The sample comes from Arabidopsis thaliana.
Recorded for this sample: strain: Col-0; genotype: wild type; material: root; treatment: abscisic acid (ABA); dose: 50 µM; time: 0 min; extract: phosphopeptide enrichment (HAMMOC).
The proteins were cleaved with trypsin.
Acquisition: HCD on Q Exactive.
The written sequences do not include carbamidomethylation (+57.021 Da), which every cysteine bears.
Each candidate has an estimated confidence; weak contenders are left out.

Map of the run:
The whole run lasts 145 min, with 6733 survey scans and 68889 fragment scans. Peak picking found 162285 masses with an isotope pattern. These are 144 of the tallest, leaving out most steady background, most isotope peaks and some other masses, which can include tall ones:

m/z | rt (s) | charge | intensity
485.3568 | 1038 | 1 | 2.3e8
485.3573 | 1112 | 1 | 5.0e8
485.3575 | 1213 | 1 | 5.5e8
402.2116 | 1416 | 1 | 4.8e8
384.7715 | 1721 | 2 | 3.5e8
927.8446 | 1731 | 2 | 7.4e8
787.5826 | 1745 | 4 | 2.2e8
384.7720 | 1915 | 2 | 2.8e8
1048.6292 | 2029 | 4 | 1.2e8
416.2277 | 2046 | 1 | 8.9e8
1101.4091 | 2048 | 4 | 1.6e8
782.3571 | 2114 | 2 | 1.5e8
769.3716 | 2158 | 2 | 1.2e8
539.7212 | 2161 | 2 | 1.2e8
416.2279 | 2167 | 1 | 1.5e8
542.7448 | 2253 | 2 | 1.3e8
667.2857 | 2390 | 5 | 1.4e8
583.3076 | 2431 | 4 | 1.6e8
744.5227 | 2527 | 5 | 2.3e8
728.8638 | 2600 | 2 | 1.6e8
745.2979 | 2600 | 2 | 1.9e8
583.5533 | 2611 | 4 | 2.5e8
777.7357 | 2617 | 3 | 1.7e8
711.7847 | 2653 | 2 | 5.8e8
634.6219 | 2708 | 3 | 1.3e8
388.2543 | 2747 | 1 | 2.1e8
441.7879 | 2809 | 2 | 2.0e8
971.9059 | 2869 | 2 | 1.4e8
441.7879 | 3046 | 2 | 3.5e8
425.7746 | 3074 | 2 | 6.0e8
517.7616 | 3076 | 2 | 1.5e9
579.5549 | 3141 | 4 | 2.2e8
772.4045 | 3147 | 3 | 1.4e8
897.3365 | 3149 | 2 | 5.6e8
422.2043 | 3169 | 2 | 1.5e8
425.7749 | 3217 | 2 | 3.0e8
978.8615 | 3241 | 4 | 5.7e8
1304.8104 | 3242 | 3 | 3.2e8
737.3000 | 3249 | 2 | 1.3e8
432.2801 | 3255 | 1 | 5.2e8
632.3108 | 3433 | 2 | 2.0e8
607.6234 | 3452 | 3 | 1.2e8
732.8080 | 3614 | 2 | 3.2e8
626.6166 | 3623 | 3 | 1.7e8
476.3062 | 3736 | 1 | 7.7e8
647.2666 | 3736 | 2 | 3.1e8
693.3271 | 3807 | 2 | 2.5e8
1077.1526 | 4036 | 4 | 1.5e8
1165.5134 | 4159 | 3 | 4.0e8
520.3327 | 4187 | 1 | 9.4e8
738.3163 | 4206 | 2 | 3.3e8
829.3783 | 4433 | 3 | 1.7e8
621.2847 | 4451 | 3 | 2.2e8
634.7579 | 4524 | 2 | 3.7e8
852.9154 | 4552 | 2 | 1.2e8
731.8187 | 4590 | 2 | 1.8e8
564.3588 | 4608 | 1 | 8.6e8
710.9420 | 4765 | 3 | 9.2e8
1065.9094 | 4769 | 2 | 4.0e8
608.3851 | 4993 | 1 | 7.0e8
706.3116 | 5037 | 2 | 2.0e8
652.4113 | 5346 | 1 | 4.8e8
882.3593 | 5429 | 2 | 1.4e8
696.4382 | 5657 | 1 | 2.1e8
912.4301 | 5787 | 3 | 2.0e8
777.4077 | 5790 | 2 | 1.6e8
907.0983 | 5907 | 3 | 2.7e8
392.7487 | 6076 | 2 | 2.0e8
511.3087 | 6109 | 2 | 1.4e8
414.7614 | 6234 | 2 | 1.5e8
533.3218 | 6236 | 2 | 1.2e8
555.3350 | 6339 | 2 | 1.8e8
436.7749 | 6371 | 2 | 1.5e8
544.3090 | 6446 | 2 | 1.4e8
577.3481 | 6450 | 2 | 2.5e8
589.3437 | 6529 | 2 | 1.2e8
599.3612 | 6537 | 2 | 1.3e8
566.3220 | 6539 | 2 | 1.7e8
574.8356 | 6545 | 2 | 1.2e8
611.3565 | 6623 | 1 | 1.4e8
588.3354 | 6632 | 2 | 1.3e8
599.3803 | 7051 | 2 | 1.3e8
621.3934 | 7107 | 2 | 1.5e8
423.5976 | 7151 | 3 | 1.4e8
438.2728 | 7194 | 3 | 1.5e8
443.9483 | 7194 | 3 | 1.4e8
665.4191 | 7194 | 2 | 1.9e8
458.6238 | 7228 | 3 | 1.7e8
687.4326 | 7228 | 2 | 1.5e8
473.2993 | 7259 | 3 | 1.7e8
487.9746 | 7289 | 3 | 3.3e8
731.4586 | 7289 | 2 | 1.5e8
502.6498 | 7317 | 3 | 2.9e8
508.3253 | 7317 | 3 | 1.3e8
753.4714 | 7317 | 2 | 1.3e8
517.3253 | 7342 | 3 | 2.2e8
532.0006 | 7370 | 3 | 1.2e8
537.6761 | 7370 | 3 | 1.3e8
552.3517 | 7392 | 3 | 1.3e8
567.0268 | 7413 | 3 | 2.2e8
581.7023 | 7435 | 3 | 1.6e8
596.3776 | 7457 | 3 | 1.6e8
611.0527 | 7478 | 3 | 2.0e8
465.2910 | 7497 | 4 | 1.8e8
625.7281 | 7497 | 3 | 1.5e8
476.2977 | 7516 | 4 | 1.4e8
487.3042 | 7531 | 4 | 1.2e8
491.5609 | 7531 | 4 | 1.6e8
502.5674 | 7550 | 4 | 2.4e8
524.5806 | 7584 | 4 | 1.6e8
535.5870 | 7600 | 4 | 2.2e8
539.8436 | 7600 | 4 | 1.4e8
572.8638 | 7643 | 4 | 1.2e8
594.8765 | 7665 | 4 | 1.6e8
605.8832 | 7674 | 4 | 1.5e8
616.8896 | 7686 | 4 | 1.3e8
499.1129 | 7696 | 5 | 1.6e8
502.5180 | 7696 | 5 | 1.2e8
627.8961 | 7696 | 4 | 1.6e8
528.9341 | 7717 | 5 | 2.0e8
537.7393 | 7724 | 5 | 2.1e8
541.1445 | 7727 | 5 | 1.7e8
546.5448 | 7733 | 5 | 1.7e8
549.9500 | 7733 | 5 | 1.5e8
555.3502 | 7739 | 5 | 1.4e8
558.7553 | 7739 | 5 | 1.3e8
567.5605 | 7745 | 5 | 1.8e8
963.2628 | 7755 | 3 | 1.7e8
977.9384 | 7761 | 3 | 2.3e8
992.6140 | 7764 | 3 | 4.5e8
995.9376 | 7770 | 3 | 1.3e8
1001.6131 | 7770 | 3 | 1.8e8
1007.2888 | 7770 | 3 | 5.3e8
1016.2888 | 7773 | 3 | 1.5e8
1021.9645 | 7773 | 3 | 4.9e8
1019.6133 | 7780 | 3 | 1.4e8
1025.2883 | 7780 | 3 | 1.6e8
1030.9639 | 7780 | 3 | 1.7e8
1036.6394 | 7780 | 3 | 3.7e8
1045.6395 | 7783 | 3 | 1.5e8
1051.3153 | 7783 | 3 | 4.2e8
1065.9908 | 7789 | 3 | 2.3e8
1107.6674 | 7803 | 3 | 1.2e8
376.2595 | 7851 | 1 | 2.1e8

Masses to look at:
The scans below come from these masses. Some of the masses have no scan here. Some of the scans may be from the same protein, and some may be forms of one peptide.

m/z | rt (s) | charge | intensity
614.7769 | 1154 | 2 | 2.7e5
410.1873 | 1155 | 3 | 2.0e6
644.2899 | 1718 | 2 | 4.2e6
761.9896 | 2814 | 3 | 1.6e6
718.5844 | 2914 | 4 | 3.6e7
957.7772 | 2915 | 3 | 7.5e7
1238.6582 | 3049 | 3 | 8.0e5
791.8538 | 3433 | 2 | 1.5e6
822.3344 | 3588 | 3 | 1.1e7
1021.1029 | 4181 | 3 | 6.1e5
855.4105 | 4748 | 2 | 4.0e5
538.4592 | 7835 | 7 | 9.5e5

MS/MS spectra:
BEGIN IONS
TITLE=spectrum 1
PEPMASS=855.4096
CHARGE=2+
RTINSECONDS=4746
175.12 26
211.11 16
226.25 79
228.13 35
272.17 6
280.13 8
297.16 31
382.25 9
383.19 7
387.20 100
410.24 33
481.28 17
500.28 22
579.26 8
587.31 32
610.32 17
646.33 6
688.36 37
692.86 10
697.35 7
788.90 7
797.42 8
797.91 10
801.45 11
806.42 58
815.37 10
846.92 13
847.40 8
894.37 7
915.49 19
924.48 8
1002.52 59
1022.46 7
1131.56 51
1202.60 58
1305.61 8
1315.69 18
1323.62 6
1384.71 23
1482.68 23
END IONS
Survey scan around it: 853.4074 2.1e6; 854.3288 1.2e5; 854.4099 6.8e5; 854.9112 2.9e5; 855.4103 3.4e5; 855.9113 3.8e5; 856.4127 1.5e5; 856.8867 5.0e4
Annotation: y1 +R 175.12, y3 +PD 387.20, y4 +L 500.28, y5 +S 587.31, y6 +T 688.36, y7 +L 801.45, y8 +N 915.49, y9 +S 1002.52, y10 +E 1131.56, y11 +A 1202.60, y12 +L 1315.69, y13 +S[Phospho] 1482.68, b2 +VQ 228.13, b5 +S[Phospho]LA 579.26, b9 1022.46, b12 +TSL 1323.62, y13-H3PO4 1384.71, y13-H3PO4^2 692.86, b2-NH3 211.11, b3-H3PO4 297.16, b4-H3PO4 410.24, b5-H3PO4 481.28, b6-H3PO4 610.32, b7-H3PO4 697.35, b9-H3PO4 924.48, b12-H2O 1305.61, precursor-H3PO4^2 806.42
Best candidate: VQS[Phospho]LAESNLTSLPDR, confident, 99%
From: Jasmonate-induced oxygenase 1 (JOX1, Q9SRM3)

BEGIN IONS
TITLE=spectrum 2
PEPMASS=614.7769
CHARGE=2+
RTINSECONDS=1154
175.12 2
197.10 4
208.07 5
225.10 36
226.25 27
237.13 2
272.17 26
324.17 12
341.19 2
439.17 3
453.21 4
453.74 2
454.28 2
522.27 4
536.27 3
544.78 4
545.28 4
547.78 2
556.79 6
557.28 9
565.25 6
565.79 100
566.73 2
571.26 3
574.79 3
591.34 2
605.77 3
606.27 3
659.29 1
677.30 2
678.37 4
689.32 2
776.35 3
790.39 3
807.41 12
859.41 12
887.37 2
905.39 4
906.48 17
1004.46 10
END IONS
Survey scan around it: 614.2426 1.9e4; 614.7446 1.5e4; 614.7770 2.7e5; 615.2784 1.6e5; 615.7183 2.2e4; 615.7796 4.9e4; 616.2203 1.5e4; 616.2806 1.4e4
Annotation: y1 +R 175.12, y2 +P 272.17, y3 +S[Phospho] 439.17, y5 +HI 689.32, y6 +S 776.35, y7 +E 905.39, y8 +V 1004.46, y9^2 +H 571.26, b2 +SH 225.10, b3 +V 324.17, b4 +E 453.21, b6 +SH 677.30, b7 +I 790.39, y3-H3PO4 341.19, y4-H3PO4 454.28, y5-H3PO4 591.34, y6-H3PO4 678.37, y7-H3PO4 807.41, y7-H2O 887.37, y8-H3PO4 906.48, y8-H3PO4^2 453.74, y9-H3PO4^2 522.27, b6-H2O 659.29, b8-H3PO4 859.41, a2 197.10, precursor-H3PO4^2 565.79, precursor-H2O^2 605.77, internal-HV 237.13, precursor-H2O^2+i 606.27
Best candidate: SHVESHIS[Phospho]PR, confident, 99%
From: Jasmonate-induced oxygenase 1 (JOX1, Q9SRM3) (or a close relative)

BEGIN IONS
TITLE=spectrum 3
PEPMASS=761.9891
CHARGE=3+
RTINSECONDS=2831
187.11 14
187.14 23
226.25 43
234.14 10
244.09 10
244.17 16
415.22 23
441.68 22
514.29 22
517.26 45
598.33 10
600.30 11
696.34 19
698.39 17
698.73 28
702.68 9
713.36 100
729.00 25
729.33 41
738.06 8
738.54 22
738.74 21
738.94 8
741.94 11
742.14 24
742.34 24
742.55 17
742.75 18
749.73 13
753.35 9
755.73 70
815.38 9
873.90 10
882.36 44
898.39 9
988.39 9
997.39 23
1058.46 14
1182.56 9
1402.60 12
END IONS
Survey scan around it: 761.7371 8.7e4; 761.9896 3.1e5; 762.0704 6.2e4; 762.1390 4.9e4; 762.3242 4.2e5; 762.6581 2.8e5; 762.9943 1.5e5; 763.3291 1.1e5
Annotation: y2 +SK 234.14, y5 +PGE 517.26, y8 +PST[Phospho] 882.36, y8^2 441.68, y9 +D 997.39, b2 +VS 187.11, b4 +ID 415.22, b8 815.38, b10 +NE 1058.46, b13 +TQD 1402.60, y6-H3PO4 600.30, precursor-H3PO4^3 729.33
Best candidate: VSIDPSSENETQDPST[Phospho]PGESK, leaning, 80%; or VSIDPSSENETQDPS[Phospho]TPGESK, doubtful, 10%
Positional isomers that this scan does not fully resolve.
From: Transport protein particle (TRAPP) component (TRAPPC6, Q9CAW4)

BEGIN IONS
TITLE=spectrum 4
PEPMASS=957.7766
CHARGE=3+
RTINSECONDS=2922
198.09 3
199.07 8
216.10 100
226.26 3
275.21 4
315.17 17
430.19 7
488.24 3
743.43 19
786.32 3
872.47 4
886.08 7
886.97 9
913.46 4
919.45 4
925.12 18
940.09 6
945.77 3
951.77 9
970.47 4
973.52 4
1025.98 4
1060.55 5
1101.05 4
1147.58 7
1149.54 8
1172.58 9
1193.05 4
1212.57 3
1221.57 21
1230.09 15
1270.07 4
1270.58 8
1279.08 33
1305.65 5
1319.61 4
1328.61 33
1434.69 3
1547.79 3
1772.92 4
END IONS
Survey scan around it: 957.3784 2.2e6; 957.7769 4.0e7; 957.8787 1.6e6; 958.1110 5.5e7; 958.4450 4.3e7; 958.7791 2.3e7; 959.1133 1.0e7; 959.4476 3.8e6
Annotation: y2 +KK 275.21, y6 743.43, y7 +E 872.47, y8 +T 973.52, y9 +S 1060.55, y10 +S 1147.58, y12 +SA 1305.65, y13 +E 1434.69, y14 +L 1547.79, y16 +PK 1772.92, y16^2 886.97, y17^2 +S[Phospho] 970.47, y20^2 +TEQ 1149.54, y21^2 +S 1193.05, y22^2 +G 1221.57, y23^2 +D 1279.08, y24^2 +V 1328.61, y24^3 886.08, b2 +SQ 216.10, b3 +V 315.17, b4 +D 430.19, y18-NH3^2 1025.98, y22-H3PO4^2 1172.58, y22-H2O^2 1212.57, y23-H3PO4^2 1230.09, y23-H2O^2 1270.07, y24-H2O^2 1319.61, b2-H2O 198.09, b2-NH3 199.07, b8-H2O 786.32, precursor-H3PO4^3 925.12, precursor-H2O^3 951.77, y23-H2O^2+i 1270.58
Best candidate: SQVDGSTEQS[Phospho]PKLESASSTEPEELKK, fairly confident, 95%
From: Pre-mRNA-processing factor 39-1 (PRP39-1, Q93ZR3)

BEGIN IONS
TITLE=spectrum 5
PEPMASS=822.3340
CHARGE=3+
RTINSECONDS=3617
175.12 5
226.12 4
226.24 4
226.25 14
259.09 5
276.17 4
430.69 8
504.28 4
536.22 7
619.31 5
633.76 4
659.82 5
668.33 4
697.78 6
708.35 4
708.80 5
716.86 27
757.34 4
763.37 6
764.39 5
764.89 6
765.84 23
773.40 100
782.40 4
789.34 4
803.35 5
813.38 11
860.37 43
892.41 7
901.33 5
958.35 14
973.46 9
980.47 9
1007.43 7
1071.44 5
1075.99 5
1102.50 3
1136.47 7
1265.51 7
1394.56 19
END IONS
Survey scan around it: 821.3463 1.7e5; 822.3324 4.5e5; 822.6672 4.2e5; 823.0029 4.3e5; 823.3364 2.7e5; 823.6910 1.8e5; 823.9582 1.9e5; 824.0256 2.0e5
Annotation: y1 +R 175.12, y2 +T 276.17, y4 +DL 504.28, y5 +D 619.31, y7 +S[Phospho]D 901.33, y8 +G 958.35, y9 +I 1071.44, y9^2 536.22, b6 763.37, b7 +E 892.41, b8 +D 1007.43, b9 +E 1136.47, b10 +E 1265.51, b11 +E 1394.56, b11^2 697.78, y7-H3PO4 803.35, y8-H3PO4 860.37, y8-H3PO4^2 430.69, y9-H3PO4 973.46, y10-H3PO4 1102.50, internal-EE 259.09
Best candidate: KQYEDVEDEEEIGS[Phospho]DDDLTR, confident, 99%
From: U3 small nucleolar RNA-associated protein 18 homolog (At5g14050, Q9FMU5)

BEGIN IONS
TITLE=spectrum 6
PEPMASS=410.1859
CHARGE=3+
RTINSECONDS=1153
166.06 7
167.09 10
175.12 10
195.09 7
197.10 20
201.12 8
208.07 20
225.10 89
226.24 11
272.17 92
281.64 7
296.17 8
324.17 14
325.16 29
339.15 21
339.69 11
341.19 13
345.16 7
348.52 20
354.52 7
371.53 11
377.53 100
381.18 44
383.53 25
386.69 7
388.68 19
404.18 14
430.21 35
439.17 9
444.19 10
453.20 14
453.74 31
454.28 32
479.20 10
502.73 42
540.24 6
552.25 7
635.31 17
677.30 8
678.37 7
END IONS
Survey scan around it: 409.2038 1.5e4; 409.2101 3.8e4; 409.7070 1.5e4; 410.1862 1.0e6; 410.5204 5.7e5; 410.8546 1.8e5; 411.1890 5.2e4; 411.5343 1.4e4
Same neutral mass as scan 2, in a different charge state and at about the same time. Shared peaks include that scan's b2, b3, b4, b6, y1, y2 and y3.
Annotation: y1 +R 175.12, y2 +P 272.17, y3 +S[Phospho] 439.17, y4 +I 552.25, y5^2 +H 345.16, y6^2 +S 388.68, y8^2 +VE 502.73, y9^3 +H 381.18, b2 +SH 225.10, b3 +V 324.17, b4 +E 453.20, b5 +S 540.24, b6 +H 677.30, b6^2 339.15, b8^2 +IS[Phospho] 479.20, y3-H3PO4 341.19, y4-H3PO4 454.28, y6-H3PO4 678.37, y6-H3PO4^2 339.69, y7-H2O^2 444.19, y8-H3PO4^2 453.74, b7-H2O^2 386.69, b8-H3PO4^2 430.21, a2 197.10, a3 296.17, precursor-H3PO4^3 377.53, precursor-H2O^3 404.18
Best candidate: SHVESHIS[Phospho]PR, confident, 99%
From: Jasmonate-induced oxygenase 1 (JOX1, Q9SRM3) (or a close relative)

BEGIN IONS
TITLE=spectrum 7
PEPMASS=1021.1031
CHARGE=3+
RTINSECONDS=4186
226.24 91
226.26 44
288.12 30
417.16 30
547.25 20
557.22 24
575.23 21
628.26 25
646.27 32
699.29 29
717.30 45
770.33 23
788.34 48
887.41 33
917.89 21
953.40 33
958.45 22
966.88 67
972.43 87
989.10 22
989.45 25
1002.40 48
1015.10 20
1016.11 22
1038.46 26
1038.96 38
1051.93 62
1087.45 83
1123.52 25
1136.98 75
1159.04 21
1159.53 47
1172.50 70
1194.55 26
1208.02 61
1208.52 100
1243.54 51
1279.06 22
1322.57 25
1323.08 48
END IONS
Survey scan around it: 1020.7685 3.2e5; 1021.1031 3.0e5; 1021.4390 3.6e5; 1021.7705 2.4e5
Annotation: y5 547.25, y19^2 966.88, y20^2 +A 1002.40, y21^2 +V 1051.93, y22^2 +A 1087.45, y23^2 +V 1136.98, y24^2 +A 1172.50, y25^2 +A 1208.02, y26^2 +A 1243.54, y27^2 +A 1279.06, y28^2 +S 1322.57, b3 +SAE 288.12, b4 +E 417.16, b6 +SA 575.23, b7 +A 646.27, b8 +A 717.30, b9 +A 788.34, b10 +V 887.41, b11 +A 958.45, y19-H3PO4^2 917.89, y20-H3PO4^2 953.40, y22-H3PO4^2 1038.46, y24-H3PO4^2 1123.52, y25-H3PO4^2 1159.04, y26-H3PO4^2 1194.55, b6-H2O 557.22, b7-H2O 628.26, b8-H2O 699.29, b9-H2O 770.33, precursor-NH3^3 1015.10, y22-H3PO4^2+i 1038.96, y25-H3PO4^2+i 1159.53, y25^2+i 1208.52, y28^2+i 1323.08
Best candidate: SAEESAAAAVAVAGDASESAAS[Phospho]ESGEKADEGR as its M+1 isotope, doubtful, 35%; or SAEESAAAAVAVAGDASESAASES[Phospho]GEKADEGR as its M+1 isotope, doubtful, 35%; or SAEESAAAAVAVAGDASES[Phospho]AASESGEKADEGR as its M+1 isotope, doubtful, 15%; or SAEESAAAAVAVAGDAS[Phospho]ESAASESGEKADEGR as its M+1 isotope, doubtful, 10%
Positional isomers that this scan does not fully resolve.
From: Pre-mRNA-processing factor 39-1 (PRP39-1, Q93ZR3)

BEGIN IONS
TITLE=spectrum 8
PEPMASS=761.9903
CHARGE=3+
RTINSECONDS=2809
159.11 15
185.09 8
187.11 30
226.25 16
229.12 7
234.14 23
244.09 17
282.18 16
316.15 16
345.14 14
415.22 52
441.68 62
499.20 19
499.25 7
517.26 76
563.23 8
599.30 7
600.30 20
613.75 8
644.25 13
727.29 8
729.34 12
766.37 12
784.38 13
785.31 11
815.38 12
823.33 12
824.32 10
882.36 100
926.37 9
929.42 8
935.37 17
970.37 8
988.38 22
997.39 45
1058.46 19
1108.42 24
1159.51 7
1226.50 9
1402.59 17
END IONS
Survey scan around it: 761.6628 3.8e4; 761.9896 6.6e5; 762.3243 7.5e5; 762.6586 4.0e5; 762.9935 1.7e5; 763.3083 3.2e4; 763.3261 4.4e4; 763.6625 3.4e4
Annotation: y2 +SK 234.14, y5 +PGE 517.26, y7 +ST[Phospho] 785.31, y8 +P 882.36, y8^2 441.68, y9 +D 997.39, y9^2 499.20, y10^2 +Q 563.23, y11 +T 1226.50, y11^2 613.75, y17^2 935.37, b2 +VS 187.11, b4 +ID 415.22, b6 +PS 599.30, b8 +SE 815.38, b9 +N 929.42, b10 +E 1058.46, b11 +T 1159.51, b13 +QD 1402.59, y5-H2O 499.25, y6-H3PO4 600.30, y8-H3PO4 784.38, y10-NH3 1108.42, y17-H2O^2 926.37, b3-H2O 282.18, a2 159.11, internal-PS 185.09, internal-ID 229.12, internal-EN 244.09, internal-SID 316.15, internal-NET 345.14, internal-PSSENE 644.25
Best candidate: VSIDPSSENETQDPST[Phospho]PGESK, fairly confident, 95%
From: Transport protein particle (TRAPP) component (TRAPPC6, Q9CAW4)

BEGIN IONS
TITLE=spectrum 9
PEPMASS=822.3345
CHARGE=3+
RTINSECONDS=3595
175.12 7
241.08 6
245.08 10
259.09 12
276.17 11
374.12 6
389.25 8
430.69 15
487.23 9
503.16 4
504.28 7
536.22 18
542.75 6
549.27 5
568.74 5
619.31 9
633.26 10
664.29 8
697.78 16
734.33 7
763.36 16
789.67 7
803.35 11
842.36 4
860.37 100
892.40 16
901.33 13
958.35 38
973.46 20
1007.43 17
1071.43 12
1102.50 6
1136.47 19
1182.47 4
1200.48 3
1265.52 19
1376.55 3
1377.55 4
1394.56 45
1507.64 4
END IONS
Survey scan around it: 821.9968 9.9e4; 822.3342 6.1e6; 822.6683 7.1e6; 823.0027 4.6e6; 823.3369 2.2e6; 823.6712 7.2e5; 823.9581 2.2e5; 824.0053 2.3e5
The same precursor as scan 5 and at about the same time. Shared peaks include that scan's y1, y2, y4, y5, y7, y8, y9 and y9^2.
Annotation: y1 +R 175.12, y2 +T 276.17, y3 +L 389.25, y4 +D 504.28, y5 +D 619.31, y6 +D 734.33, y7 +S[Phospho] 901.33, y8 +G 958.35, y9 +I 1071.43, y9^2 536.22, y10 +E 1200.48, b4 549.27, b5 +D 664.29, b6 +V 763.36, b7 +E 892.40, b8 +D 1007.43, b9 +E 1136.47, b9^2 568.74, b10 +E 1265.52, b10^2 633.26, b11 +E 1394.56, b11^2 697.78, b12 +I 1507.64, y7-H3PO4 803.35, y8-H3PO4 860.37, y8-H3PO4^2 430.69, y9-H3PO4 973.46, y9-H3PO4^2 487.23, y10-H3PO4 1102.50, y10-H2O 1182.47, b11-H2O 1376.55, precursor-H3PO4^3 789.67, internal-EE-H2O 241.08, internal-ED 245.08, internal-EE 259.09, internal-EDE 374.12, internal-EDEE 503.16, b11-H2O+i 1377.55
Best candidate: KQYEDVEDEEEIGS[Phospho]DDDLTR, confident, 99%
From: U3 small nucleolar RNA-associated protein 18 homolog (At5g14050, Q9FMU5)

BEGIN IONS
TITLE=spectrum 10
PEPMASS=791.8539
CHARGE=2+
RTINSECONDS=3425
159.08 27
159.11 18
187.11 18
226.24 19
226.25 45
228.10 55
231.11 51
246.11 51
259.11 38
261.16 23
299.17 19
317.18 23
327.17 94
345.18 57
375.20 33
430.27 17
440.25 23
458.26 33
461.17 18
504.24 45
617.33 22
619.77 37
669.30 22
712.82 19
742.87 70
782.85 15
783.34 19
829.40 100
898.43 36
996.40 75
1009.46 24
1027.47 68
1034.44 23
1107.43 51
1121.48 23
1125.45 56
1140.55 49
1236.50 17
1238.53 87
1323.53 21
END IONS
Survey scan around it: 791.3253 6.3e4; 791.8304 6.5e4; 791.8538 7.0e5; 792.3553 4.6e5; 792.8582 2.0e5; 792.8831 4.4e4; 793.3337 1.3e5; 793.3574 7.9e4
Annotation: y3 +GGK 261.16, y4 +N 375.20, y5 +E 504.24, y6 +I 617.33, y8 +PD 829.40, y9 +S[Phospho] 996.40, y10 +E 1125.45, y11 +L 1238.53, y11^2 619.77, y12^2 +V 669.30, y13^2 +S 712.82, b2 +SA 159.08, b3 +S 246.11, b4 +V 345.18, b5 +L 458.26, y2-NH3 187.11, y9-H3PO4 898.43, y10-H3PO4 1027.47, y10-H2O 1107.43, y11-H3PO4 1140.55, b3-H2O 228.10, b4-H2O 327.17, b5-H2O 440.25, a4 317.18, a5 430.27, precursor-H3PO4^2 742.87, precursor-H2O^2 782.85, precursor-NH3^2 783.34
Best candidate: SASVLES[Phospho]PDIENGGK, confident, 99%
From: Serine/threonine-protein kinase BSK6 (BSK6, Q9M324)

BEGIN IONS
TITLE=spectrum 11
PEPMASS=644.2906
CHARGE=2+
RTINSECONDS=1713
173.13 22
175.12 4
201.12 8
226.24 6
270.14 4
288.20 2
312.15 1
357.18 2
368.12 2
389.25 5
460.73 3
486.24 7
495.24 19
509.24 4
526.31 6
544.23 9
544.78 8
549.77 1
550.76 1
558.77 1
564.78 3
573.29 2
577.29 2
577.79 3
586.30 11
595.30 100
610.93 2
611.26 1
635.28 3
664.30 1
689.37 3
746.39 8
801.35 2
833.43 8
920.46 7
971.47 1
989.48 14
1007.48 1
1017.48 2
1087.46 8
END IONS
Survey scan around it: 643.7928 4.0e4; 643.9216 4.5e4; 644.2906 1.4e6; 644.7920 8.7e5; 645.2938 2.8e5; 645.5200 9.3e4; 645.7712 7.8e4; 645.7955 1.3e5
Annotation: y1 +R 175.12, y2 +L 288.20, y3 +T 389.25, y4 +H 526.31, y5 +Y 689.37, y6 +G 746.39, y7 +S 833.43, y8 +S 920.46, y8^2 460.73, y9 +S[Phospho] 1087.46, y9^2 544.23, b2 +TV 201.12, b3 +S[Phospho] 368.12, y9-H3PO4 989.48, y9-H3PO4^2 495.24, y10-H3PO4^2 544.78, b3-H3PO4 270.14, b4-H3PO4 357.18, b7-H3PO4 664.30, b8-H3PO4 801.35, a2 173.13, precursor-H3PO4^2 595.30, precursor-H2O^2 635.28
Best candidate: TVS[Phospho]SSGYHTLR, confident, 99%
From: Probable receptor-like protein kinase At5g24010 (At5g24010, Q9FLW0)

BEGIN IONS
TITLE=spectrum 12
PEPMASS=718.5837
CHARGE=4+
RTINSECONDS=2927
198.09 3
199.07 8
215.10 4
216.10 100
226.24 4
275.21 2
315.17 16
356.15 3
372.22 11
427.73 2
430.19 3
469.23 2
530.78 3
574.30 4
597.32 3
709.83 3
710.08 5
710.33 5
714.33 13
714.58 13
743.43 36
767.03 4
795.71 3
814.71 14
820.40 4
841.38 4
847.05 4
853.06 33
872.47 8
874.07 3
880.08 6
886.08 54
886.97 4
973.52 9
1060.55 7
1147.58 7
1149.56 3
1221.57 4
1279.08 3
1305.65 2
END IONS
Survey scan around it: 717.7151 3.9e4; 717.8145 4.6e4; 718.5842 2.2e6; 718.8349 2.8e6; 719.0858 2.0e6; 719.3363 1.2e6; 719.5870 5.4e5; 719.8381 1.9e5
The same neutral mass as scan 4, at another charge and at about the same time. Recurring here: that scan's y8, y9, y10, y12, y16^2, y22^2, y23^2 and y24^3.
Annotation: y2 +KK 275.21, y6 743.43, y6^2 372.22, y7 +E 872.47, y8 +T 973.52, y9 +S 1060.55, y9^2 530.78, y10 +S 1147.58, y10^2 574.30, y12 +SA 1305.65, y16^2 886.97, y21^3 795.71, y22^2 +G 1221.57, y22^3 814.71, y23^2 +D 1279.08, y23^3 853.06, y24^3 +V 886.08, b2 +SQ 216.10, b3 +V 315.17, b4 +D 430.19, y7-H2O^2 427.73, b2-H2O 198.09, b2-NH3 199.07, precursor-NH3^4 714.33, internal-VD 215.10, internal-EPE 356.15, internal-PEEL 469.23, internal-PEELK 597.32, precursor-NH3^4+i 714.58
Best candidate: SQVDGSTEQS[Phospho]PKLESASSTEPEELKK, leaning, 75%; or SQVDGS[Phospho]TEQSPKLESASSTEPEELKK, doubtful, 15%; or SQVDGST[Phospho]EQSPKLESASSTEPEELKK, doubtful, 10%
Positional isomers that this scan does not fully resolve.
From: Pre-mRNA-processing factor 39-1 (PRP39-1, Q93ZR3)

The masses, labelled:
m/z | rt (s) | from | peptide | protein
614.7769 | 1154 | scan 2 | SHVESHIS[Phospho]PR | JOX1 (or a close relative)
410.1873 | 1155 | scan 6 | SHVESHIS[Phospho]PR | JOX1 (or a close relative)
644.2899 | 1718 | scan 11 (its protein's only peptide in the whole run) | TVS[Phospho]SSGYHTLR | At5g24010 (rests on one peptide)
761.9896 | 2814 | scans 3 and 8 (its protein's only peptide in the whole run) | VSIDPSSENETQDPST[Phospho]PGESK | TRAPPC6 (rests on one peptide)
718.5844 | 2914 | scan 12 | SQVDGSTEQS[Phospho]PKLESASSTEPEELKK (site uncertain) | PRP39-1
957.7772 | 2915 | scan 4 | SQVDGSTEQS[Phospho]PKLESASSTEPEELKK | PRP39-1
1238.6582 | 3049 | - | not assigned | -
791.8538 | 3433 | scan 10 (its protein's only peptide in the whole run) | SASVLES[Phospho]PDIENGGK | BSK6 (rests on one peptide)
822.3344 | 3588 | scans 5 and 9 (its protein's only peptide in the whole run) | KQYEDVEDEEEIGS[Phospho]DDDLTR | At5g14050 (rests on one peptide)
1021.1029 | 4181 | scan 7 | SAEESAAAAVAVAGDASESAAS[Phospho]ESGEKADEGR as its M+1 isotope (site uncertain) | PRP39-1
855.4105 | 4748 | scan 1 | VQS[Phospho]LAESNLTSLPDR | JOX1
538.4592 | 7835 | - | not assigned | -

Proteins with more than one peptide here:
- Scans 1, 2 and 6: 2 peptides of Jasmonate-induced oxygenase 1 (JOX1, Q9SRM3). These scans cover residues 56-70 and 391-400 of its 400 residues. 1 of the peptides could also come from a close relative.
- Scans 4, 7 and 12: 2 peptides of Pre-mRNA-processing factor 39-1 (PRP39-1, Q93ZR3). These scans cover residues 263-320 of its 768 residues.